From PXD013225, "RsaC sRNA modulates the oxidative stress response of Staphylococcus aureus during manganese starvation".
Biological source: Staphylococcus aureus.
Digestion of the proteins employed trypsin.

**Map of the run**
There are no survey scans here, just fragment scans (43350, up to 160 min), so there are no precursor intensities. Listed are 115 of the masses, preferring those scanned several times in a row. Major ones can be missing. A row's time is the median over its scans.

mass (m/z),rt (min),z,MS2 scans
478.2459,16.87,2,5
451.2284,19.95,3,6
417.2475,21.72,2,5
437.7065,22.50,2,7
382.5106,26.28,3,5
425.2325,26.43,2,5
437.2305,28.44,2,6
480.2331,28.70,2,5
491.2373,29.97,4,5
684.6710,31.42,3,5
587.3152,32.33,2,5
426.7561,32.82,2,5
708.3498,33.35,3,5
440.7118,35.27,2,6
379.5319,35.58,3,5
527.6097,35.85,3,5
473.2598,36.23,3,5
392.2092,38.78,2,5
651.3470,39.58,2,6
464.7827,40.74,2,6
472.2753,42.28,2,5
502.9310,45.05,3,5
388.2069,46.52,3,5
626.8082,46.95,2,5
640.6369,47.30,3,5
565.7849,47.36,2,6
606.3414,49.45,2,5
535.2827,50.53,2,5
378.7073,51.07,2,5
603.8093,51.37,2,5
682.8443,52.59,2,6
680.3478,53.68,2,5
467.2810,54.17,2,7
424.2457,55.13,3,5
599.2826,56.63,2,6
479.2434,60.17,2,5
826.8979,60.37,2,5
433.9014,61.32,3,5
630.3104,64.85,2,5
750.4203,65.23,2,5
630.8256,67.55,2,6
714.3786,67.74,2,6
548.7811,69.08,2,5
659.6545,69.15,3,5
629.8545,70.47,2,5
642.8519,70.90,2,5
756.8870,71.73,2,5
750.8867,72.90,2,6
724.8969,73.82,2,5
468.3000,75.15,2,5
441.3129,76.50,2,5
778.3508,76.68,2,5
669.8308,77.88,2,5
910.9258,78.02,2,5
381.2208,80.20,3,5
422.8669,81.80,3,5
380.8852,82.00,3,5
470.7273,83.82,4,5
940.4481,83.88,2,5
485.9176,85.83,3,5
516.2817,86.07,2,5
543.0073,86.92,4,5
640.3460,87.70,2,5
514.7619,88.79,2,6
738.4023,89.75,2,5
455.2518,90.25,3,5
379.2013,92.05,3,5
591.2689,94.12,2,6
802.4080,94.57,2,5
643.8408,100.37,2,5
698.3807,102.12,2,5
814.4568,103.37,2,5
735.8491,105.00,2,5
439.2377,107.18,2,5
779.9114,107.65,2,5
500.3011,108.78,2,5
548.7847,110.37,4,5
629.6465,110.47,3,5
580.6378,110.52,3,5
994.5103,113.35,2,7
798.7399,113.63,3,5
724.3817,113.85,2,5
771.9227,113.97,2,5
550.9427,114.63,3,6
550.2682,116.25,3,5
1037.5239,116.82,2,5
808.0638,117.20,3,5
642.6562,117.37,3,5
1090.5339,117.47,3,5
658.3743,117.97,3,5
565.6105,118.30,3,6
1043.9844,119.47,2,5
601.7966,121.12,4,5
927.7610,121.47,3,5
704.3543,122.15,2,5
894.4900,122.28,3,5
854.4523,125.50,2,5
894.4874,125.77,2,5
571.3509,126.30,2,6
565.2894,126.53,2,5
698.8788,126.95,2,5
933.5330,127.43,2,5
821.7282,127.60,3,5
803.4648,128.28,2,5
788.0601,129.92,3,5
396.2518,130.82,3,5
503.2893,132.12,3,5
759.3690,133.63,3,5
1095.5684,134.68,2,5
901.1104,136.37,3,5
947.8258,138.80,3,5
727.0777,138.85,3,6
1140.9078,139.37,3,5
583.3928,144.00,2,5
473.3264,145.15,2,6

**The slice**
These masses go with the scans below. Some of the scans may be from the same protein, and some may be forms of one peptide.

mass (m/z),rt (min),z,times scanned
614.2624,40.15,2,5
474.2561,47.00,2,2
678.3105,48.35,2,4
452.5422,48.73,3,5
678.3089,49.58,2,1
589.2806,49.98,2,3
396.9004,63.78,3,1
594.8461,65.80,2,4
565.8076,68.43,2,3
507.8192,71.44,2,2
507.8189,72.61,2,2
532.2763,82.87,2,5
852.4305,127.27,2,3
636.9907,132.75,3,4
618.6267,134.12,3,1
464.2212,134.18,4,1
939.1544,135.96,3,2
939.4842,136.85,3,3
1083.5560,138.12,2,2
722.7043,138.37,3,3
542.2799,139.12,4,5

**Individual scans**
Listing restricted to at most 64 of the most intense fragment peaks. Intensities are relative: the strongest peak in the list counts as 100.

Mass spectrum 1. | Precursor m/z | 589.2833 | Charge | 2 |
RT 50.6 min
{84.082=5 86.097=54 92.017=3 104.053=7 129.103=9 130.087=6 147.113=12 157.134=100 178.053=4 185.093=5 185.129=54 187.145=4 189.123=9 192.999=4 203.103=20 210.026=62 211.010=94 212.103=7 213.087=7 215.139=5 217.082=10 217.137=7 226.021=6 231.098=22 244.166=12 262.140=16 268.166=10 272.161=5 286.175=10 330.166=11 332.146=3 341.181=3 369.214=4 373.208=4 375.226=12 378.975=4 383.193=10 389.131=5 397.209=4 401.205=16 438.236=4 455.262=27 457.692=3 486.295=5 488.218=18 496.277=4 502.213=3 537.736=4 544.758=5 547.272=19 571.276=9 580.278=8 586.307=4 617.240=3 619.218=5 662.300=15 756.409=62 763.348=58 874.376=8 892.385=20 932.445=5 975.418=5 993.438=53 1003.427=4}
First choice: ALTETDGDIDK
Conf.: 0.99
Assignments: [(157.134, "a2"), (763.348, "y7"), (86.097, "imm. L/I"), (185.129, "b2"), (993.438, "y9"), (231.098, "int(TE)"), (892.385, "y8"), (203.103, "int(TE-CO)"), (547.272, "y5"), (488.218, "y9-H2O 2+"), (262.140, "y2"), (662.300, "y6"), (147.113, "y1"), (375.226, "y3"), (217.082, "int(TD)"), (268.166, "b3-H2O"), (286.175, "b3"), (129.103, "y1-H2O"), (580.278, "p-H2O 2+"), (874.376, "y8-H2O"), (213.087, "int(TE-H2O)"), (130.087, "y1-NH3"), (544.758, "y10-H2O 2+"), (389.131, "int(TDGD)"), (84.082, "imm. K-NH3"), (215.139, "int(LT)"), (397.209, "b4-H2O"), (187.145, "int(LT-CO)"), (332.146, "int(TET)")]

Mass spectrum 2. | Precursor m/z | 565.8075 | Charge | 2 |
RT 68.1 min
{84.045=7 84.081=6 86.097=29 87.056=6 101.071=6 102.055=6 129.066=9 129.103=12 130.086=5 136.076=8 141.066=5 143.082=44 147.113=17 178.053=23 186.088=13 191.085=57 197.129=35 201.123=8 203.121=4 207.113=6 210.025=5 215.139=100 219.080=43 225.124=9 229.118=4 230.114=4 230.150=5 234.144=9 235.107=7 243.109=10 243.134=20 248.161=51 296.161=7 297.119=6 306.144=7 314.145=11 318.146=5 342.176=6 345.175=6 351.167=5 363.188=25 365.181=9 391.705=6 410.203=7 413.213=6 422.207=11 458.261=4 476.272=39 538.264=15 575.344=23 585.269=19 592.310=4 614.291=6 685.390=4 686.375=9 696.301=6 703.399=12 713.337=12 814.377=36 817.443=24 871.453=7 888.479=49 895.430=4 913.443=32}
First choice: EIANQVLDTK
Conf.: 0.99
Assignments: [(215.139, "a2"), (248.161, "y2"), (888.479, "y8"), (476.272, "y4"), (86.097, "imm. L/I"), (363.188, "y3"), (817.443, "y7"), (575.344, "y5"), (243.134, "b2"), (147.113, "y1"), (538.264, "b5-H2O"), (186.088, "int(AN)"), (703.399, "y6"), (129.103, "y1-H2O"), (314.145, "int(ANQ)"), (243.109, "int(NQ)"), (225.124, "b2-H2O"), (686.375, "y6-NH3"), (201.123, "int(LD-CO)"), (296.161, "b3-H2O"), (410.203, "b4-H2O"), (84.045, "imm. E-H2O"), (871.453, "y8-NH3"), (101.071, "imm. Q"), (342.176, "int(NQV)"), (84.081, "imm. K-NH3"), (345.175, "y3-H2O"), (413.213, "int(ANQV)"), (87.056, "imm. N"), (102.055, "a1"), (230.150, "y2-H2O"), (130.086, "y1-NH3"), (685.390, "y6-H2O"), (229.118, "int(LD)"), (458.261, "y4-H2O")]
Another precursor seems to contribute: SMVTQYGMSK/2 at m/z 566.26, with b2 219.080, y2 234.144, b3 318.146, y4 422.207, y5 585.269, y7 814.377, y8 913.443

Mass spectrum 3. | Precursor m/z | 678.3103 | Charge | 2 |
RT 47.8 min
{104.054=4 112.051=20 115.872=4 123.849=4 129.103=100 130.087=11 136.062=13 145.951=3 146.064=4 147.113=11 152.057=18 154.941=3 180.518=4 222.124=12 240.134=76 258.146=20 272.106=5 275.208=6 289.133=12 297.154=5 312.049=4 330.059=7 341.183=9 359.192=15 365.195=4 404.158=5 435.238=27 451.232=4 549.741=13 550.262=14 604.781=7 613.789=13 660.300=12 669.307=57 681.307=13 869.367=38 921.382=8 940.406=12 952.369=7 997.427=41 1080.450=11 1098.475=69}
First choice: EKTGAGMMDC[Carbamidomethyl]KK
Conf.: 0.99
Assignments: [(129.103, "y1-H2O"), (240.134, "b2-H2O"), (1098.475, "y10"), (669.307, "p-H2O 2+"), (997.427, "y9"), (869.367, "y7"), (435.238, "y3"), (258.146, "b2"), (359.192, "b3"), (550.262, "y4"), (613.789, "y11 2+"), (681.307, "y5"), (549.741, "y10 2+"), (940.406, "y8"), (289.133, "int(C[Carbamidomethyl]K)"), (147.113, "y1"), (130.087, "y1-NH3"), (341.183, "b3-H2O"), (921.382, "b9"), (604.781, "y11-H2O 2+"), (275.208, "y2"), (404.158, "int(DC[Carbamidomethyl]K)"), (104.054, "imm. M")]

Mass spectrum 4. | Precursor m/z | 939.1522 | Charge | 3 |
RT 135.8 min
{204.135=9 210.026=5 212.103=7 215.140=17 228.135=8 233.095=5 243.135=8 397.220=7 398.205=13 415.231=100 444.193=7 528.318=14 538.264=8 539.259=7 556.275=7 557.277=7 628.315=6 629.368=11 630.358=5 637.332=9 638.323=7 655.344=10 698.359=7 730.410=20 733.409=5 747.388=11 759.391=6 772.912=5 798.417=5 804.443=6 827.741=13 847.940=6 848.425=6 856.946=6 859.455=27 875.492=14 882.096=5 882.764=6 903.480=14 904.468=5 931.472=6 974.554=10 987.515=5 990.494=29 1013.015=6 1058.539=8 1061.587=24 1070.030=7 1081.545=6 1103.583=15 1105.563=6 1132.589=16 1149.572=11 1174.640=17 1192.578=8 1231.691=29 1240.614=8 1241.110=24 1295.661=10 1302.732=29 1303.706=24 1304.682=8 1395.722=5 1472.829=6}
First choice: EIANQVLDTKAETVEALMETTLPNGK
Conf.: 0.90
Assignments: [(415.231, "y4"), (990.494, "y9"), (859.455, "y8"), (730.410, "y7"), (215.140, "a2"), (1103.583, "y10"), (528.318, "y5"), (398.205, "y4-NH3"), (629.368, "y6"), (1295.661, "b12-NH3"), (655.344, "b6"), (204.135, "y2"), (637.332, "b6-H2O"), (538.264, "b5-H2O"), (243.135, "b2"), (228.135, "int(QV)"), (397.220, "y4-H2O"), (212.103, "int(PN)"), (556.275, "b5"), (698.359, "b13-H2O 2+"), (638.323, "b6-NH3"), (856.946, "b16 2+"), (848.425, "b16-NH3 2+"), (847.940, "b16-H2O 2+"), (1395.722, "b13-H2O")]

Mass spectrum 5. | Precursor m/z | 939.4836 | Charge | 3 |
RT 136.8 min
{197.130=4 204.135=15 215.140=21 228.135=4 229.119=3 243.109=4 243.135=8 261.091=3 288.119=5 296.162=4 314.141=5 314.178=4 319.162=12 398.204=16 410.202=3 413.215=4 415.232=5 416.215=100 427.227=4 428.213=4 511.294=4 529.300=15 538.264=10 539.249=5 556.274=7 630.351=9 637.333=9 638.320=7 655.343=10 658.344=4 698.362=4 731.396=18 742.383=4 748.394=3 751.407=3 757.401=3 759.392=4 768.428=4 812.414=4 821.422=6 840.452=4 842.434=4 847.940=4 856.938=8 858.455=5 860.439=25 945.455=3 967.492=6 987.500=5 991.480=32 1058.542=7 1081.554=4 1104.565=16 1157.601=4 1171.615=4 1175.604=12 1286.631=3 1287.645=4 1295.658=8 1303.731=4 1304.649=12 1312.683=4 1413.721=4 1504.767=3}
Against scan 4, this peptide measures about 0.99 Da heavier. The peaks in common include that scan's b2, b5, b6, b16 2+ and y2. Shifted by that mass: that scan's y4 to 416.215, y5 to 529.300, y6 to 630.351, y7 to 731.396, y8 to 860.439.
First choice: EIANQVLDTKAETVEALMETTLPN[Deamidated]GK
Conf.: 0.99
Assignments: [(416.215, "y4"), (991.480, "y9"), (860.439, "y8"), (215.140, "a2"), (731.396, "y7"), (398.204, "y4-H2O"), (1104.565, "y10"), (204.135, "y2"), (529.300, "y5"), (1175.604, "y11"), (319.162, "y3"), (1304.649, "y12"), (655.343, "b6"), (538.264, "b5-H2O"), (630.351, "y6"), (637.333, "b6-H2O"), (1295.658, "b12-NH3"), (856.938, "b16 2+"), (243.135, "b2"), (638.320, "b6-NH3"), (556.274, "b5"), (821.422, "b15 2+"), (967.492, "y18 2+"), (539.249, "b5-NH3"), (1081.554, "y20 2+"), (1413.721, "b13"), (842.434, "y8-H2O"), (1287.645, "y24 2+"), (243.109, "int(NQ)"), (698.362, "b13-H2O 2+"), (768.428, "b7"), (1312.683, "b12"), (413.215, "int(ANQV)"), (296.162, "b3-H2O"), (428.213, "b4"), (1157.601, "y11-H2O"), (847.940, "b16-H2O 2+"), (812.414, "b15-H2O 2+"), (228.135, "int(QV)"), (229.119, "int(LD)"), (410.202, "b4-H2O"), (751.407, "b7-NH3"), (261.091, "int(ME)"), (1504.767, "y14"), (1286.631, "y12-H2O"), (748.394, "b14-NH3 2+")]

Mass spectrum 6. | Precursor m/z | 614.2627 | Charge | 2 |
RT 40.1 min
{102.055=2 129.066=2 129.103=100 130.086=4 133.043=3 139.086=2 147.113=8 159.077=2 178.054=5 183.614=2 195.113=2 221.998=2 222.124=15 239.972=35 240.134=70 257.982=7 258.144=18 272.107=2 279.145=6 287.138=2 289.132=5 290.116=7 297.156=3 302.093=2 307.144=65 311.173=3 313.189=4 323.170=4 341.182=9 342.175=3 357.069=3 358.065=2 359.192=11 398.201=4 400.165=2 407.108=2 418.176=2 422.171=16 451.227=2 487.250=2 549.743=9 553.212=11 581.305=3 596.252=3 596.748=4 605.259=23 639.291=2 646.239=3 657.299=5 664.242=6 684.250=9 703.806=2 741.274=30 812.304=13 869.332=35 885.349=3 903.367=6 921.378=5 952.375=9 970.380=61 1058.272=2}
Compared with scan 3, this peptide measures about 128.10 Da lighter. Recurring here: that scan's b2, b3, b9 and y1. Moved by the same mass: that scan's y3 to 307.144 (y2 here), y4 to 422.171 (y3 here), y5 to 553.212 (y4 here), y7 to 741.274 (y6 here), y8 to 812.304 (y7 here).
First choice: EKTGAGMMDC[Carbamidomethyl]K
Conf.: 0.99
Assignments: [(129.103, "y1-H2O"), (240.134, "b2-H2O"), (307.144, "y2"), (970.380, "y9"), (869.332, "y8"), (741.274, "y6"), (605.259, "p-H2O 2+"), (258.144, "b2"), (422.171, "y3"), (812.304, "y7"), (553.212, "y4"), (359.192, "b3"), (549.743, "y10 2+"), (684.250, "y5"), (341.182, "b3-H2O"), (952.375, "y9-H2O"), (147.113, "y1"), (290.116, "y2-NH3"), (903.367, "b9-H2O"), (921.378, "b9"), (289.132, "y2-H2O"), (657.299, "b7-H2O"), (130.086, "y1-NH3"), (398.201, "b4-H2O"), (133.043, "imm. C(cam)"), (407.108, "int(MDC[Carbamidomethyl])"), (129.066, "int(GA)"), (487.250, "b5"), (159.077, "int(TG)"), (102.055, "a1")]

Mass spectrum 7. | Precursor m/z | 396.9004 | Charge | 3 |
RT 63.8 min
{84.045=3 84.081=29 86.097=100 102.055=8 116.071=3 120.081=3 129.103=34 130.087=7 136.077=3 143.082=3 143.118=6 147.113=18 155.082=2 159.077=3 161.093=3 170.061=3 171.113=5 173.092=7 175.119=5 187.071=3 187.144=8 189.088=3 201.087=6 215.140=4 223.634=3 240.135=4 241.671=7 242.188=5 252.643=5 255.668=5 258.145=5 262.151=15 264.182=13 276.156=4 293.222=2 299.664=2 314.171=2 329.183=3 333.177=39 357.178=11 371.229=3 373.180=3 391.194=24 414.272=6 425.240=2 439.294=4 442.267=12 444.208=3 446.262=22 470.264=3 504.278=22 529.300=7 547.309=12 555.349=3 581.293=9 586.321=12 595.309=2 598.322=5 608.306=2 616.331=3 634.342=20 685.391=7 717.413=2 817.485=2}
First choice: IKEAISTIGEK
Conf.: 0.99
Assignments: [(86.097, "imm. L/I"), (333.177, "y3"), (129.103, "y1-H2O"), (84.081, "imm. K-NH3"), (446.262, "y4"), (634.342, "y6"), (147.113, "y1"), (442.267, "b4"), (547.309, "y5"), (102.055, "imm. E"), (187.144, "int(TI-CO)"), (130.087, "y1-NH3"), (173.092, "int(EA-CO)"), (529.300, "y5-H2O"), (201.087, "int(EA)"), (414.272, "a4"), (143.118, "int(IG-CO)"), (171.113, "int(IG)"), (258.145, "y2-H2O"), (242.188, "b2"), (276.156, "y2"), (215.140, "int(TI)"), (371.229, "b3"), (84.045, "imm. E-H2O"), (159.077, "int(GE-CO)"), (189.088, "int(ST)"), (616.331, "y6-H2O"), (223.634, "y4 2+"), (329.183, "int(KEA)"), (187.071, "int(GE)"), (555.349, "b5"), (161.093, "int(ST-CO)"), (425.240, "b4-NH3"), (314.171, "int(EAI)")]

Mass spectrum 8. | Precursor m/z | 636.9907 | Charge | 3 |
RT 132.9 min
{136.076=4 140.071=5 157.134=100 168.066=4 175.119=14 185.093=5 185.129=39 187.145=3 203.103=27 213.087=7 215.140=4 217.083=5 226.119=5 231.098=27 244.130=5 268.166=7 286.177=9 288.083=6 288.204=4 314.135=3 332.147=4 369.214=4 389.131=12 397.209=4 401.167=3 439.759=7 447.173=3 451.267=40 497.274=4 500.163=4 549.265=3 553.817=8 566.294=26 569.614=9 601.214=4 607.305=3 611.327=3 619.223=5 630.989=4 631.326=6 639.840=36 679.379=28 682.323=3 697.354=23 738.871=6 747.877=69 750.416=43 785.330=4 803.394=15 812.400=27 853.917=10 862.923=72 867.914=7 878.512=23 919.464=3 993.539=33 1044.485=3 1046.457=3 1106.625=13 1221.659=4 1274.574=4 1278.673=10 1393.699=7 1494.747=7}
Against scan 1, the neutral mass is about 731.40 Da heavier. Shared peaks include scan 1's b2 and b3. Moved by the same mass: that scan's y1 to 878.512 (y7 here), y2 to 993.539 (y8 here), y3 to 1106.625 (y9 here), y5 to 1278.673 (y11 here), y6 to 1393.699 (y12 here).
First choice: ALTETDGDIDKAIDYLR
Conf.: 0.99
Assignments: [(157.134, "a2"), (862.923, "y15 2+"), (747.877, "y13 2+"), (750.416, "y6"), (451.267, "y3"), (185.129, "b2"), (639.840, "y11 2+"), (993.539, "y8"), (679.379, "y5"), (812.400, "y14 2+"), (203.103, "int(TE-CO)"), (231.098, "int(TE)"), (566.294, "y4"), (878.512, "y7"), (697.354, "y12 2+"), (803.394, "y14-H2O 2+"), (175.119, "y1"), (1106.625, "y9"), (389.131, "int(TDGD)"), (853.917, "y15-H2O 2+"), (1278.673, "y11"), (286.177, "b3"), (553.817, "y9 2+"), (1393.699, "y12"), (213.087, "int(TE-H2O)"), (268.166, "b3-H2O"), (439.759, "y7 2+"), (1494.747, "y13"), (631.326, "p-H2O 3+ 13C"), (738.871, "y13-H2O 2+"), (288.083, "int(DGD)"), (244.130, "int(DK)"), (217.083, "int(TD)"), (288.204, "y2"), (497.274, "y8 2+"), (1221.659, "y10"), (630.989, "p-H2O 3+"), (136.076, "imm. Y"), (332.147, "int(TET)"), (785.330, "b8-H2O"), (397.209, "b4-H2O"), (215.140, "int(LT)"), (611.327, "y10 2+"), (549.265, "y4-NH3"), (919.464, "y16 2+"), (187.145, "int(LT-CO)"), (314.135, "int(TET-H2O)"), (447.173, "int(TETD)"), (401.167, "int(DGDI)")]

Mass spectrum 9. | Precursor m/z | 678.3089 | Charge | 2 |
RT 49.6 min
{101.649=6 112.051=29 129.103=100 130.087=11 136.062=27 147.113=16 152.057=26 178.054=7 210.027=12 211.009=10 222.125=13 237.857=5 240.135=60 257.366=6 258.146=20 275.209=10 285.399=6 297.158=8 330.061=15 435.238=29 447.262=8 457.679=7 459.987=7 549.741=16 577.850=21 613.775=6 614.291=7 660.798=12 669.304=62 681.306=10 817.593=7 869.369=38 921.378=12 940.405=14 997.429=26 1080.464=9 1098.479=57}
Same precursor as scan 3, but 2 min later. The peaks in common include that scan's y2, y3, y5, y7, y8, y9, y10 and y10 2+.
First choice: EKTGAGMMDC[Carbamidomethyl]KK
Conf.: 0.99
Assignments: [(129.103, "y1-H2O"), (669.304, "p-H2O 2+"), (240.135, "b2-H2O"), (1098.479, "y10"), (869.369, "y7"), (435.238, "y3"), (997.429, "y9"), (258.146, "b2"), (147.113, "y1"), (549.741, "y10 2+"), (940.405, "y8"), (921.378, "b9"), (130.087, "y1-NH3"), (681.306, "y5"), (275.209, "y2"), (1080.464, "y10-H2O")]

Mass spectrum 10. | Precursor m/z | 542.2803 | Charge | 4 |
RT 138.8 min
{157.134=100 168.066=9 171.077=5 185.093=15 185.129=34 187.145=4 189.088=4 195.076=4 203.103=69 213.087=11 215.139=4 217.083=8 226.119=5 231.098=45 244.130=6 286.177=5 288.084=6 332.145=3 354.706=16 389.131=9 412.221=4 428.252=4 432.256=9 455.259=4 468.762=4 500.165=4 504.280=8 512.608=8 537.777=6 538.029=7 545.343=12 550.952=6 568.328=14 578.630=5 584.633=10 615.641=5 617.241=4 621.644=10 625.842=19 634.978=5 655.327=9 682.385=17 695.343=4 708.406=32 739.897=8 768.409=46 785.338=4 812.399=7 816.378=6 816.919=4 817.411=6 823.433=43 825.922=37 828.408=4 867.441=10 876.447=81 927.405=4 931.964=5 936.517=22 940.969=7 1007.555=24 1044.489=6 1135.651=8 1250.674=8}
Compared with scan 8, this peptide measures about 257.14 Da heavier. Shared peaks include scan 8's b2 and b3. Shifted by that mass: that scan's y1 to 432.256 (y3 here), y2 to 545.343 (y4 here), y3 to 708.406 (y5 here), y4 to 823.433 (y6 here), y5 to 936.517 (y7 here).
First choice: ALTETDGDIDKAIDYLREK
Conf.: 0.99
Assignments: [(157.134, "a2"), (876.447, "y15 2+"), (203.103, "int(TE-CO)"), (768.409, "y13 2+"), (231.098, "int(TE)"), (823.433, "y6"), (825.922, "y14 2+"), (185.129, "b2"), (708.406, "y5"), (1007.555, "y8"), (936.517, "y7"), (625.842, "y10 2+"), (682.385, "y11 2+"), (354.706, "y5 2+"), (568.328, "y9 2+"), (545.343, "y4"), (213.087, "int(TE-H2O)"), (867.441, "y15-H2O 2+"), (584.633, "y15 3+"), (432.256, "y3"), (389.131, "int(TDGD)"), (1135.651, "y9"), (739.897, "y12 2+"), (217.083, "int(TD)"), (504.280, "y8 2+"), (512.608, "y13 3+"), (1250.674, "y10"), (940.969, "y16 2+"), (538.029, "p-NH3 4+"), (288.084, "int(DGD)"), (244.130, "int(DK)"), (817.411, "y14-NH3 2+"), (550.952, "y14 3+"), (537.777, "p-H2O 4+"), (931.964, "y16-H2O 2+"), (286.177, "b3"), (785.338, "b8-H2O"), (189.088, "int(TD-CO)"), (455.259, "y11 3+"), (816.919, "y14-H2O 2+"), (428.252, "int(IDKA)"), (468.762, "y7 2+"), (412.221, "y6 2+"), (187.145, "int(LT-CO)"), (215.139, "int(LT)"), (332.145, "int(TET)")]

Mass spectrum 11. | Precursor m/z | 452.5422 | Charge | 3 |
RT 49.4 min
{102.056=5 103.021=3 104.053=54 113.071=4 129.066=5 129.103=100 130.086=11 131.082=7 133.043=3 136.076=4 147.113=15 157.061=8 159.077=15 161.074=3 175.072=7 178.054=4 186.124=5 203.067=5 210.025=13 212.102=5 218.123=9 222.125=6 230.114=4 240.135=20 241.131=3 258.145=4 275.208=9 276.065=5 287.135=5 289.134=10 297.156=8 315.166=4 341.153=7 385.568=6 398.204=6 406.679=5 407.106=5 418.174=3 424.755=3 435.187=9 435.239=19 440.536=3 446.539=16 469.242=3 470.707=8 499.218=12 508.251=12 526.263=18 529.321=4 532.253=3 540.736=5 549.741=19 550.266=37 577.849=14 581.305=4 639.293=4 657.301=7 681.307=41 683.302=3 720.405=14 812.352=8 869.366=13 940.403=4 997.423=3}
Same neutral mass as scan 3, in a different charge state, but 2 min later. Shared peaks include that scan's y2, y3, y4, y5, y7, y8, y9 and y10 2+.
First choice: EKTGAGMMDC[Carbamidomethyl]KK
Conf.: 0.99
Assignments: [(129.103, "y1-H2O"), (104.053, "imm. M"), (681.307, "y5"), (550.266, "y4"), (240.135, "b2-H2O"), (435.239, "y3"), (549.741, "y10 2+"), (526.263, "b6-H2O"), (446.539, "p-H2O 3+"), (159.077, "int(TG)"), (147.113, "y1"), (869.366, "y7"), (499.218, "y9 2+"), (130.086, "y1-NH3"), (289.134, "int(C[Carbamidomethyl]K)"), (435.187, "y7 2+"), (275.208, "y2"), (218.123, "y3 2+"), (470.707, "y8 2+"), (812.352, "y6"), (341.153, "y5 2+"), (657.301, "b7-H2O"), (131.082, "int(TG-CO)"), (398.204, "b4-H2O"), (407.106, "int(MDC[Carbamidomethyl])"), (102.056, "a1"), (406.679, "y6 2+"), (287.135, "int(TGAG)"), (276.065, "int(DC[Carbamidomethyl])"), (212.102, "int(TGA-H2O)"), (540.736, "y10-H2O 2+"), (129.066, "int(GA)"), (258.145, "b2"), (230.114, "int(TGA)"), (940.403, "y8"), (469.242, "b5-H2O"), (133.043, "imm. C(cam)"), (997.423, "y9"), (532.253, "y4-H2O")]

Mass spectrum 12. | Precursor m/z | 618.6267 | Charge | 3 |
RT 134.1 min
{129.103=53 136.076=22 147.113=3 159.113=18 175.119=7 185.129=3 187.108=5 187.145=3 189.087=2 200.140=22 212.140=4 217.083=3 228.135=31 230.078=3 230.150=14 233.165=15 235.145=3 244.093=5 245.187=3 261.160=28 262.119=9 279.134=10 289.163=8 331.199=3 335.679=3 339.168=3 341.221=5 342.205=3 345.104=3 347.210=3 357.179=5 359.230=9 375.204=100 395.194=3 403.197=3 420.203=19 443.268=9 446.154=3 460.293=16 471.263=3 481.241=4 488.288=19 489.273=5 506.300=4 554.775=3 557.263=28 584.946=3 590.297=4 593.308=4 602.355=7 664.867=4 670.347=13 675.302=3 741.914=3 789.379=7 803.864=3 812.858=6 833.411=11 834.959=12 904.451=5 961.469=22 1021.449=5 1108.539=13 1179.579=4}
First choice: TKTDNDAFGAYLHMGGR
Conf.: 0.99
Assignments: [(557.263, "y5"), (136.076, "imm. Y"), (961.469, "y9"), (420.203, "y4"), (230.150, "b2"), (670.347, "y6"), (1108.539, "y10"), (833.411, "y7"), (279.134, "y5 2+"), (289.163, "y3"), (175.119, "y1"), (812.858, "y15 2+"), (904.451, "y8"), (1021.449, "b10"), (481.241, "y9 2+"), (212.140, "b2-H2O"), (590.297, "y11 2+"), (1179.579, "y11"), (554.775, "y10 2+"), (446.154, "int(TDND)"), (584.946, "y16 3+"), (345.104, "int(DND)"), (335.679, "y6 2+"), (331.199, "b3"), (803.864, "y15-H2O 2+"), (675.302, "b6")]

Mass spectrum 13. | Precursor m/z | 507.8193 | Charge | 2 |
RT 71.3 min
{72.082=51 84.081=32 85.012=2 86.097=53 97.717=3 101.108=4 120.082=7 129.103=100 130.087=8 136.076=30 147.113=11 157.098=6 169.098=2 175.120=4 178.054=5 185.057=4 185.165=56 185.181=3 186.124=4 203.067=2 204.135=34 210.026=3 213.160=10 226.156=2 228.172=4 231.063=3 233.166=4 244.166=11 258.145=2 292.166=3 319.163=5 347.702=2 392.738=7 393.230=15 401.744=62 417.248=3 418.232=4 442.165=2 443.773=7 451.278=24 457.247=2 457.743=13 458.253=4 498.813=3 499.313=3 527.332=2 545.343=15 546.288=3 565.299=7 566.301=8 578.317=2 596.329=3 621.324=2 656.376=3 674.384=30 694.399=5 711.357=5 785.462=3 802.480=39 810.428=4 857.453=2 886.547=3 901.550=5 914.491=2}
First choice: LVKELREK
Conf.: 0.99
Assignments: [(129.103, "y1-H2O"), (401.744, "y6 2+"), (185.165, "a2"), (86.097, "imm. L/I"), (72.082, "imm. V"), (802.480, "y6"), (84.081, "imm. K-NH3"), (674.384, "y5"), (451.278, "y7 2+"), (393.230, "y6-NH3 2+"), (545.343, "y4"), (147.113, "y1"), (213.160, "b2"), (130.087, "y1-NH3"), (392.738, "y6-H2O 2+"), (901.550, "y7"), (228.172, "int(VK)"), (101.108, "imm. K"), (499.313, "p-H2O 2+ 13C"), (656.376, "y5-H2O"), (498.813, "p-H2O 2+"), (258.145, "y2-H2O"), (527.332, "y4-H2O")]
Another precursor seems to contribute: VGYKFVDGK/2 at m/z 506.78, with b2 157.098, y2 204.135, y3 319.163, y4 418.232, y5 565.299, b6 694.399

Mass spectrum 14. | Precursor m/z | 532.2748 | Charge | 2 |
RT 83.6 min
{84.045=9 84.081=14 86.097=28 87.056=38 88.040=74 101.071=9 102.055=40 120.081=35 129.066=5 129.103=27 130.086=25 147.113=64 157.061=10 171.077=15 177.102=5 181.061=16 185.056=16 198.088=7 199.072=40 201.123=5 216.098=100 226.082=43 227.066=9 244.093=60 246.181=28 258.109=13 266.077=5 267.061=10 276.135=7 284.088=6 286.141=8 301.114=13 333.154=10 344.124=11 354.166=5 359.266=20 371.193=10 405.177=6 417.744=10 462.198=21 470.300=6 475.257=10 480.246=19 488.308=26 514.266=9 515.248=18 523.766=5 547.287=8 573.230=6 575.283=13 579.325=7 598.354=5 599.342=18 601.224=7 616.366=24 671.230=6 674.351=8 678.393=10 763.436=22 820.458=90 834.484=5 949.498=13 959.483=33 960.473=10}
First choice: NEGFQELVK
Conf.: 0.99
Assignments: [(216.098, "a2"), (820.458, "y7"), (147.113, "y1"), (244.093, "b2"), (226.082, "b2-H2O"), (102.055, "imm. E"), (87.056, "a1"), (120.081, "imm. F"), (246.181, "y2"), (86.097, "imm. L/I"), (129.103, "y1-H2O"), (488.308, "y4"), (130.086, "y1-NH3"), (616.366, "y5"), (763.436, "y6"), (462.198, "int(EGFQ)"), (359.266, "y3"), (599.342, "y5-NH3"), (84.081, "imm. K-NH3"), (258.109, "int(QE)"), (301.114, "b3"), (949.498, "y8"), (333.154, "int(GFQ)"), (371.193, "int(QEL)"), (475.257, "y8 2+"), (84.045, "imm. E-H2O"), (227.066, "b2-NH3"), (101.071, "imm. Q"), (276.135, "int(FQ)"), (470.300, "y4-H2O"), (405.177, "int(FQE)"), (284.088, "b3-NH3"), (523.766, "p-NH3 2+"), (598.354, "y5-H2O")]

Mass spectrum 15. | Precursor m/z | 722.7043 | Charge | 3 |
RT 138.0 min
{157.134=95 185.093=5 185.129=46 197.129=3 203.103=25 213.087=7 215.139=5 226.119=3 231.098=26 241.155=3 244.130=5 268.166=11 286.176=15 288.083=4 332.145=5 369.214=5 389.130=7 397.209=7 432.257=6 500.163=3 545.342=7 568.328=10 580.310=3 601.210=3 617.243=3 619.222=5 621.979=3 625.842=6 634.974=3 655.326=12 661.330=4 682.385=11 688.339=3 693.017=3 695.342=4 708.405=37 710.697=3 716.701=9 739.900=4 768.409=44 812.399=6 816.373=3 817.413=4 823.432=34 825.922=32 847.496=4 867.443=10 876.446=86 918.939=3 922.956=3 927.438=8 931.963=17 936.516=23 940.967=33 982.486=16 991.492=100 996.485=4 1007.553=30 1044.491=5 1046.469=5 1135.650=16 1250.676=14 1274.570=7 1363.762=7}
The same neutral mass as scan 10, at another charge. The peaks in common include scan 10's y10, y10 2+, y11 2+, y12 2+, y13 2+, y14 2+, y15 2+ and y16 2+.
First choice: ALTETDGDIDKAIDYLREK
Conf.: 0.99
Assignments: [(991.492, "y17 2+"), (157.134, "a2"), (876.446, "y15 2+"), (185.129, "b2"), (768.409, "y13 2+"), (708.405, "y5"), (823.432, "y6"), (940.967, "y16 2+"), (825.922, "y14 2+"), (1007.553, "y8"), (231.098, "int(TE)"), (203.103, "int(TE-CO)"), (936.516, "y7"), (931.963, "y16-H2O 2+"), (982.486, "y17-H2O 2+"), (1135.650, "y9"), (286.176, "b3"), (1250.676, "y10"), (268.166, "b3-H2O"), (682.385, "y11 2+"), (867.443, "y15-H2O 2+"), (568.328, "y9 2+"), (716.701, "p-H2O 3+"), (545.342, "y4"), (213.087, "int(TE-H2O)"), (397.209, "b4-H2O"), (389.130, "int(TDGD)"), (1363.762, "y11"), (432.257, "y3"), (625.842, "y10 2+"), (215.139, "int(LT)"), (332.145, "int(TET)"), (244.130, "int(DK)"), (817.413, "y14-NH3 2+"), (288.083, "int(DGD)"), (739.900, "y12 2+"), (661.330, "y17 3+"), (197.129, "int(LT-H2O)")]

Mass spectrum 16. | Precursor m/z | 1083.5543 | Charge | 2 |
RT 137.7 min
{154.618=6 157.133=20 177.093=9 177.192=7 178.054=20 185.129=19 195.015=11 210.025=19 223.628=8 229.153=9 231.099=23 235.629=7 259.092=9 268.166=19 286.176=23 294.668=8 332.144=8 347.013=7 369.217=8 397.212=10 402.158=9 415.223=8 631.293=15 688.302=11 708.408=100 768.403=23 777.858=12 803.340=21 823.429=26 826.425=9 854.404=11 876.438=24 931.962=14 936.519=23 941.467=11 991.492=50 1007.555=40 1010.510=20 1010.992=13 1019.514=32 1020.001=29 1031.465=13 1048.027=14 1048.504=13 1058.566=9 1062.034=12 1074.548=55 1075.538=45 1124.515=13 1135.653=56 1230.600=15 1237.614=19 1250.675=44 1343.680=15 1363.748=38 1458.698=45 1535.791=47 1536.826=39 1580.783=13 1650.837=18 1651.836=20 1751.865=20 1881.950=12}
Same neutral mass as scan 10, at another charge. Recurring here: scan 10's y5, y6, y7, y8, y9, y10, y13 2+ and y15 2+.
First choice: ALTETDGDIDKAIDYLREK
Conf.: 0.99
Assignments: [(708.408, "y5"), (1135.653, "y9"), (1074.548, "p-H2O 2+"), (991.492, "y17 2+"), (1535.791, "y13"), (1458.698, "b14"), (1250.675, "y10"), (1007.555, "y8"), (1363.748, "y11"), (823.429, "y6"), (876.438, "y15 2+"), (936.519, "y7"), (231.099, "int(TE)"), (768.403, "y13 2+"), (286.176, "b3"), (803.340, "b8"), (1651.836, "y14 13C"), (1010.510, "b18 2+"), (1751.865, "y15"), (157.133, "a2"), (185.129, "b2"), (268.166, "b3-H2O"), (1650.837, "y14"), (1343.680, "b13"), (631.293, "b6"), (1230.600, "b12"), (1048.027, "y18 2+"), (931.962, "y16-H2O 2+"), (1031.465, "b10"), (688.302, "b7"), (397.212, "b4-H2O"), (332.144, "int(TET)"), (415.223, "b4")]

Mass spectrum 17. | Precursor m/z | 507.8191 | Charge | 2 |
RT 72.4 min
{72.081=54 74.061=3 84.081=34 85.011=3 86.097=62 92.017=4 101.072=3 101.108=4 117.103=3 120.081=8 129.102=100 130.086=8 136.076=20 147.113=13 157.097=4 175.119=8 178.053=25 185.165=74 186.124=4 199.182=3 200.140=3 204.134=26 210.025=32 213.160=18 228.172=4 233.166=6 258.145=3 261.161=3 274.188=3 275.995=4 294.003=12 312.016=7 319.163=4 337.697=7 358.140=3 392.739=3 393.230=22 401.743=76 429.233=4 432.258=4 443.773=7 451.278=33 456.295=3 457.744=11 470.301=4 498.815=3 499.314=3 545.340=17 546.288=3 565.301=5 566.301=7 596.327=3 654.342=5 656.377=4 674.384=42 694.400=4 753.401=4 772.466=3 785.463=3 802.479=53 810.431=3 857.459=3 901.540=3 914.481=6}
Same precursor as scan 13. Recurring here: that scan's b2, y1, y4, y5, y6, y6 2+, y7 and y7 2+.
First choice: LVKELREK
Conf.: 0.98
Assignments: [(129.102, "y1-H2O"), (401.743, "y6 2+"), (185.165, "a2"), (86.097, "imm. L/I"), (72.081, "imm. V"), (802.479, "y6"), (674.384, "y5"), (84.081, "imm. K-NH3"), (451.278, "y7 2+"), (393.230, "y6-NH3 2+"), (213.160, "b2"), (545.340, "y4"), (147.113, "y1"), (130.086, "y1-NH3"), (337.697, "y5 2+"), (432.258, "y3"), (656.377, "y5-H2O"), (470.301, "b4"), (228.172, "int(VK)"), (101.108, "imm. K"), (499.314, "p-H2O 2+ 13C"), (901.540, "y7"), (498.815, "p-H2O 2+"), (258.145, "y2-H2O"), (392.739, "y6-H2O 2+")]

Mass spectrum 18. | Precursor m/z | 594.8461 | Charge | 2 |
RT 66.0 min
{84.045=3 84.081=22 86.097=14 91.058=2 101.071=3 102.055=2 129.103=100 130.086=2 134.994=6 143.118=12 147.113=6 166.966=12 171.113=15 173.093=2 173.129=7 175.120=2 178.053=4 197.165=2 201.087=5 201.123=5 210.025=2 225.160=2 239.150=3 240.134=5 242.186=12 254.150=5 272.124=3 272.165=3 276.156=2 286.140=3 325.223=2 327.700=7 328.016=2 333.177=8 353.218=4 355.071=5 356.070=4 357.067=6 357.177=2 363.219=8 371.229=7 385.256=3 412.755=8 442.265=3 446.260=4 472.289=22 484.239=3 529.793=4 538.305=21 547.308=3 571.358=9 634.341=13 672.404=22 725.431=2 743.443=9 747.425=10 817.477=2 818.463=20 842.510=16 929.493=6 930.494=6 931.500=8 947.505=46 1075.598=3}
The same neutral mass as scan 7, in a different charge state, but 2 min later. Recurring here: scan 7's b3, b4, y1, y2, y3, y4, y5 and y6.
First choice: IKEAISTIGEK
Conf.: 0.99
Assignments: [(129.103, "y1-H2O"), (947.505, "y9"), (84.081, "imm. K-NH3"), (538.305, "y10 2+"), (818.463, "y8"), (86.097, "imm. L/I"), (634.341, "y6"), (242.186, "b2"), (747.425, "y7"), (333.177, "y3"), (371.229, "b3"), (930.494, "y9-H2O 13C"), (147.113, "y1"), (929.493, "y9-H2O"), (529.793, "y10-NH3 2+"), (446.260, "y4"), (353.218, "b3-H2O"), (1075.598, "y10"), (442.265, "b4"), (84.045, "imm. E-H2O"), (547.308, "y5"), (276.156, "y2"), (102.055, "imm. E"), (130.086, "y1-NH3"), (225.160, "b2-NH3")]

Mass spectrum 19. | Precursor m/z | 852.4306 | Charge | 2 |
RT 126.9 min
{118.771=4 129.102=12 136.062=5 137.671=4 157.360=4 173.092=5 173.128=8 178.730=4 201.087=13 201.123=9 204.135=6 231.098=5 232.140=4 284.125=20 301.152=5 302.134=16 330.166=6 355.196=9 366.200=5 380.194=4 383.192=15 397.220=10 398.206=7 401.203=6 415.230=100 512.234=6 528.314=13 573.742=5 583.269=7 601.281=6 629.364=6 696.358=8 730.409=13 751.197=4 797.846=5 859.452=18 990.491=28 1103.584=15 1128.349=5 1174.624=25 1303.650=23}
Compared with scan 4, this peptide measures about 1111.59 Da lighter. The peaks in common include scan 4's y2, y4, y5, y6, y7, y8, y9 and y10.
First choice: AETVEALMETTLPNGK
Conf.: 0.99
Assignments: [(415.230, "y4"), (990.491, "y9"), (1174.624, "y11"), (1303.650, "y12"), (284.125, "b3-H2O"), (859.452, "y8"), (302.134, "b3"), (383.192, "b4-H2O"), (1103.584, "y10"), (528.314, "y5"), (730.409, "y7"), (201.087, "b2"), (129.102, "y1-H2O"), (397.220, "y4-H2O"), (201.123, "int(TV)"), (173.128, "int(TV-CO)"), (696.358, "b7-H2O"), (398.206, "y4-NH3"), (583.269, "b6-H2O"), (629.364, "y6"), (401.203, "b4"), (601.281, "b6"), (330.166, "int(ETV)"), (204.135, "y2"), (512.234, "b5-H2O"), (173.092, "a2"), (301.152, "y3-NH3"), (231.098, "int(ET)")]

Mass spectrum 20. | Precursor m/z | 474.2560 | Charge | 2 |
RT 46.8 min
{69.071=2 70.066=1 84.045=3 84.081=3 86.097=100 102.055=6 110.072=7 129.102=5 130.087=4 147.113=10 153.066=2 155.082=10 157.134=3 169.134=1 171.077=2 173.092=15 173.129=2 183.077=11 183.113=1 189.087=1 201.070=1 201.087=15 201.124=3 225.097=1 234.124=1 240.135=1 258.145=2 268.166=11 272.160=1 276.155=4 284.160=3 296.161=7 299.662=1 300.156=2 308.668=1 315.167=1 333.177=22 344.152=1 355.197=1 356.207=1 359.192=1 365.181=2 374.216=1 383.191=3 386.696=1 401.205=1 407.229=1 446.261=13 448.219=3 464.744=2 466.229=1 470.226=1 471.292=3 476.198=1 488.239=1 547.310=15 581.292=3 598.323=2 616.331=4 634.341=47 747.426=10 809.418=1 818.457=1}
Compared with scan 18, this peptide measures about 241.18 Da lighter. Recurring here: scan 18's y1, y2, y3, y4, y5, y6, y7 and y8. Moved by the same mass: that scan's b4 to 201.087 (b2 here).
First choice: EAISTIGEK
Conf.: 0.99
Assignments: [(86.097, "imm. L/I"), (634.341, "y6"), (333.177, "y3"), (173.092, "a2"), (547.310, "y5"), (201.087, "b2"), (446.261, "y4"), (183.077, "b2-H2O"), (747.426, "y7"), (147.113, "y1"), (296.161, "b3-H2O"), (102.055, "a1"), (129.102, "y1-H2O"), (130.087, "y1-NH3"), (276.155, "y2"), (616.331, "y6-H2O"), (383.191, "b4-H2O"), (201.124, "int(IS)"), (84.081, "imm. K-NH3"), (84.045, "imm. E-H2O"), (258.145, "y2-H2O"), (173.129, "int(IS-CO)"), (171.077, "int(ST-H2O)"), (300.156, "int(IGE)"), (189.087, "int(ST)"), (374.216, "y7 2+"), (401.205, "b4"), (183.113, "int(IS-H2O)"), (359.192, "int(STIG)"), (308.668, "y6-H2O 2+"), (315.167, "y3-H2O"), (272.160, "int(AIS)"), (818.457, "y8")]

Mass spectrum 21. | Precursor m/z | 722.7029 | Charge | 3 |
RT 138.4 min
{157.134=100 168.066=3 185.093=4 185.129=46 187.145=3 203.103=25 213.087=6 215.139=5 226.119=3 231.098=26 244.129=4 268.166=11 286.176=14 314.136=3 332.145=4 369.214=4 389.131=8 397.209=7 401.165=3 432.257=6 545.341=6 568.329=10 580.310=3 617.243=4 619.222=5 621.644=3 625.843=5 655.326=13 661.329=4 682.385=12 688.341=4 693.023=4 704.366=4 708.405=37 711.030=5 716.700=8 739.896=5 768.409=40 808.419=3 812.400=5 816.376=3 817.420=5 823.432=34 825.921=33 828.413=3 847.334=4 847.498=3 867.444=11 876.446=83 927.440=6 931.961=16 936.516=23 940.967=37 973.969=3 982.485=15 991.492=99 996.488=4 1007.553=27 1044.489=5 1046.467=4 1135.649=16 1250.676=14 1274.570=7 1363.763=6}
The same precursor as scan 15 and at about the same time. Shared peaks include that scan's y11 2+, y12 2+, y13 2+, y14 2+, y15 2+, y16 2+, y17 2+ and y17 3+.
First choice: ALTETDGDIDKAIDYLREK
Conf.: 0.99
Assignments: [(157.134, "a2"), (991.492, "y17 2+"), (876.446, "y15 2+"), (185.129, "b2"), (768.409, "y13 2+"), (708.405, "y5"), (940.967, "y16 2+"), (823.432, "y6"), (825.921, "y14 2+"), (1007.553, "y8"), (231.098, "int(TE)"), (203.103, "int(TE-CO)"), (936.516, "y7"), (931.961, "y16-H2O 2+"), (1135.649, "y9"), (982.485, "y17-H2O 2+"), (286.176, "b3"), (1250.676, "y10"), (682.385, "y11 2+"), (268.166, "b3-H2O"), (867.444, "y15-H2O 2+"), (568.329, "y9 2+"), (716.700, "p-H2O 3+"), (389.131, "int(TDGD)"), (397.209, "b4-H2O"), (545.341, "y4"), (213.087, "int(TE-H2O)"), (1363.763, "y11"), (432.257, "y3"), (625.843, "y10 2+"), (215.139, "int(LT)"), (739.896, "y12 2+"), (332.145, "int(TET)"), (244.129, "int(DK)"), (661.329, "y17 3+"), (187.145, "int(LT-CO)"), (314.136, "int(TET-H2O)"), (401.165, "int(DGDI)")]

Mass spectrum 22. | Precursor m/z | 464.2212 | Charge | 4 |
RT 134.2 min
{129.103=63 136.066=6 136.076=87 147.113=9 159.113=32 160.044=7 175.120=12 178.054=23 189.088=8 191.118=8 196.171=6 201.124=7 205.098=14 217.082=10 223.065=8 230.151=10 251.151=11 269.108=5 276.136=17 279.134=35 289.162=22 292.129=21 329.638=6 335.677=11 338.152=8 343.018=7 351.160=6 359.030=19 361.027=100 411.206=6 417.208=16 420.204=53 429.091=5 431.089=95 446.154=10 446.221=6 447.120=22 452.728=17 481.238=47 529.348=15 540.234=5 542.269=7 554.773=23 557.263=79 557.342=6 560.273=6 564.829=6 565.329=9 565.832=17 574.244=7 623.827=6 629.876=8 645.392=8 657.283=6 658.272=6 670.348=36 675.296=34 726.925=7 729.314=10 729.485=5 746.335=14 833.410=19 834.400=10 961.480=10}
Same neutral mass as scan 12, in a different charge state and at about the same time. Recurring here: that scan's y4, y5, y5 2+, y6, y6 2+, y7, y9 2+ and y10 2+.
First choice: TKTDNDAFGAYLHMGGR
Conf.: 0.99
Assignments: [(136.076, "imm. Y"), (557.263, "y5"), (420.204, "y4"), (481.238, "y9 2+"), (670.348, "y6"), (279.134, "y5 2+"), (675.296, "b6"), (554.773, "y10 2+"), (289.162, "y3"), (292.129, "int(GAY)"), (833.410, "y7"), (276.136, "int(AFG)"), (452.728, "y8 2+"), (417.208, "y7 2+"), (205.098, "int(FG)"), (746.335, "b7"), (175.120, "y1"), (251.151, "int(LH)"), (335.677, "y6 2+"), (230.151, "b2"), (729.314, "b7-NH3"), (446.154, "int(TDND)"), (217.082, "int(TD)"), (338.152, "b6 2+"), (189.088, "int(TD-CO)"), (446.221, "b4"), (560.273, "b5"), (329.638, "b6-NH3 2+"), (658.272, "b6-NH3"), (657.283, "b6-H2O"), (269.108, "int(HM)"), (540.234, "y5-NH3")]

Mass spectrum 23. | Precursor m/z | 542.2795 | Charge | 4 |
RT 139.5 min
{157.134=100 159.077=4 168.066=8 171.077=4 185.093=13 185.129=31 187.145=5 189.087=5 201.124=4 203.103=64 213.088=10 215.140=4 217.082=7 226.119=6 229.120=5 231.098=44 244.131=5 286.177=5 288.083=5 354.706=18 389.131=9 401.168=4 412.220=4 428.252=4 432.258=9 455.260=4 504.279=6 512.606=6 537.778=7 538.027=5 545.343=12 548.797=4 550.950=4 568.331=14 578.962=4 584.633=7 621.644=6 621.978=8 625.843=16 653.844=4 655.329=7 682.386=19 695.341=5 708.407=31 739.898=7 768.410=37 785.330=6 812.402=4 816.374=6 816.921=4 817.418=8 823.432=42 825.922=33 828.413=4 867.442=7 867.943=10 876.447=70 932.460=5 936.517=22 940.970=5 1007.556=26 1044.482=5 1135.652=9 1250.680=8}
Same neutral mass as scan 21, in a different charge state. The peaks in common include scan 21's y10, y10 2+, y11 2+, y12 2+, y13 2+, y14 2+, y15 2+ and y16 2+.
First choice: ALTETDGDIDKAIDYLREK
Conf.: 0.99
Assignments: [(157.134, "a2"), (876.447, "y15 2+"), (203.103, "int(TE-CO)"), (231.098, "int(TE)"), (823.432, "y6"), (768.410, "y13 2+"), (825.922, "y14 2+"), (708.407, "y5"), (185.129, "b2"), (1007.556, "y8"), (936.517, "y7"), (682.386, "y11 2+"), (354.706, "y5 2+"), (625.843, "y10 2+"), (568.331, "y9 2+"), (545.343, "y4"), (867.943, "y15-H2O 2+ 13C"), (213.088, "int(TE-H2O)"), (432.258, "y3"), (389.131, "int(TDGD)"), (1135.652, "y9"), (1250.680, "y10"), (217.082, "int(TD)"), (739.898, "y12 2+"), (867.442, "y15-H2O 2+"), (584.633, "y15 3+"), (537.778, "p-H2O 4+"), (512.606, "y13 3+"), (504.279, "y8 2+"), (785.330, "b8-H2O"), (932.460, "y16-NH3 2+"), (940.970, "y16 2+"), (538.027, "p-NH3 4+"), (187.145, "int(LT-CO)"), (244.131, "int(DK)"), (286.177, "b3"), (288.083, "int(DGD)"), (189.087, "int(TD-CO)"), (229.120, "int(DI)"), (412.220, "y6 2+"), (455.260, "y11 3+"), (401.168, "int(DGDI)"), (428.252, "int(IDKA)"), (550.950, "y14 3+"), (201.124, "int(DI-CO)"), (816.921, "y14-H2O 2+"), (215.140, "int(LT)")]

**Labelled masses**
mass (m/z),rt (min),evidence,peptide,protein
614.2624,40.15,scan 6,EKTGAGMMDC[Carbamidomethyl]K,a variant or close relative of tsf
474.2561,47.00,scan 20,EAISTIGEK,tsf
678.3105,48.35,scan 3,EKTGAGMMDC[Carbamidomethyl]KK,a variant or close relative of tsf
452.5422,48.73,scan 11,EKTGAGMMDC[Carbamidomethyl]KK,a variant or close relative of tsf
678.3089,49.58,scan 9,EKTGAGMMDC[Carbamidomethyl]KK,a variant or close relative of tsf
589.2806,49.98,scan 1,ALTETDGDIDK,tsf
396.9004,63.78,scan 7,IKEAISTIGEK,tsf
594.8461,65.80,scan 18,IKEAISTIGEK,tsf
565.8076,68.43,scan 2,EIANQVLDTK,tsf
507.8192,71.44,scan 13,LVKELREK,a variant or close relative of tsf
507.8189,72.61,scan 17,LVKELREK,a variant or close relative of tsf
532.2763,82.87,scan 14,NEGFQELVK,tsf
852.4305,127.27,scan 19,AETVEALMETTLPNGK,tsf
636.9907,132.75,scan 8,ALTETDGDIDKAIDYLR,tsf
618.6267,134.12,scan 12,TKTDNDAFGAYLHMGGR,tsf
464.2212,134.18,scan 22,TKTDNDAFGAYLHMGGR,tsf
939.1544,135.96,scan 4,EIANQVLDTKAETVEALMETTLPNGK,tsf
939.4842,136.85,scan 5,EIANQVLDTKAETVEALMETTLPN[Deamidated]GK,tsf
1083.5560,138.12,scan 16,ALTETDGDIDKAIDYLREK,tsf
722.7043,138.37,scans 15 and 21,ALTETDGDIDKAIDYLREK,tsf
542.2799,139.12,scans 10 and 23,ALTETDGDIDKAIDYLREK,tsf

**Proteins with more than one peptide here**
- Scans 1, 2, 3, 4, 5, 6, 7, 8, 9, 10, 11, 12, 13, 14, 15, 16, 17, 18, 19, 20, 21, 22 and 23: 13 peptides of Elongation factor Ts (tsf, P64054) or of its close relatives.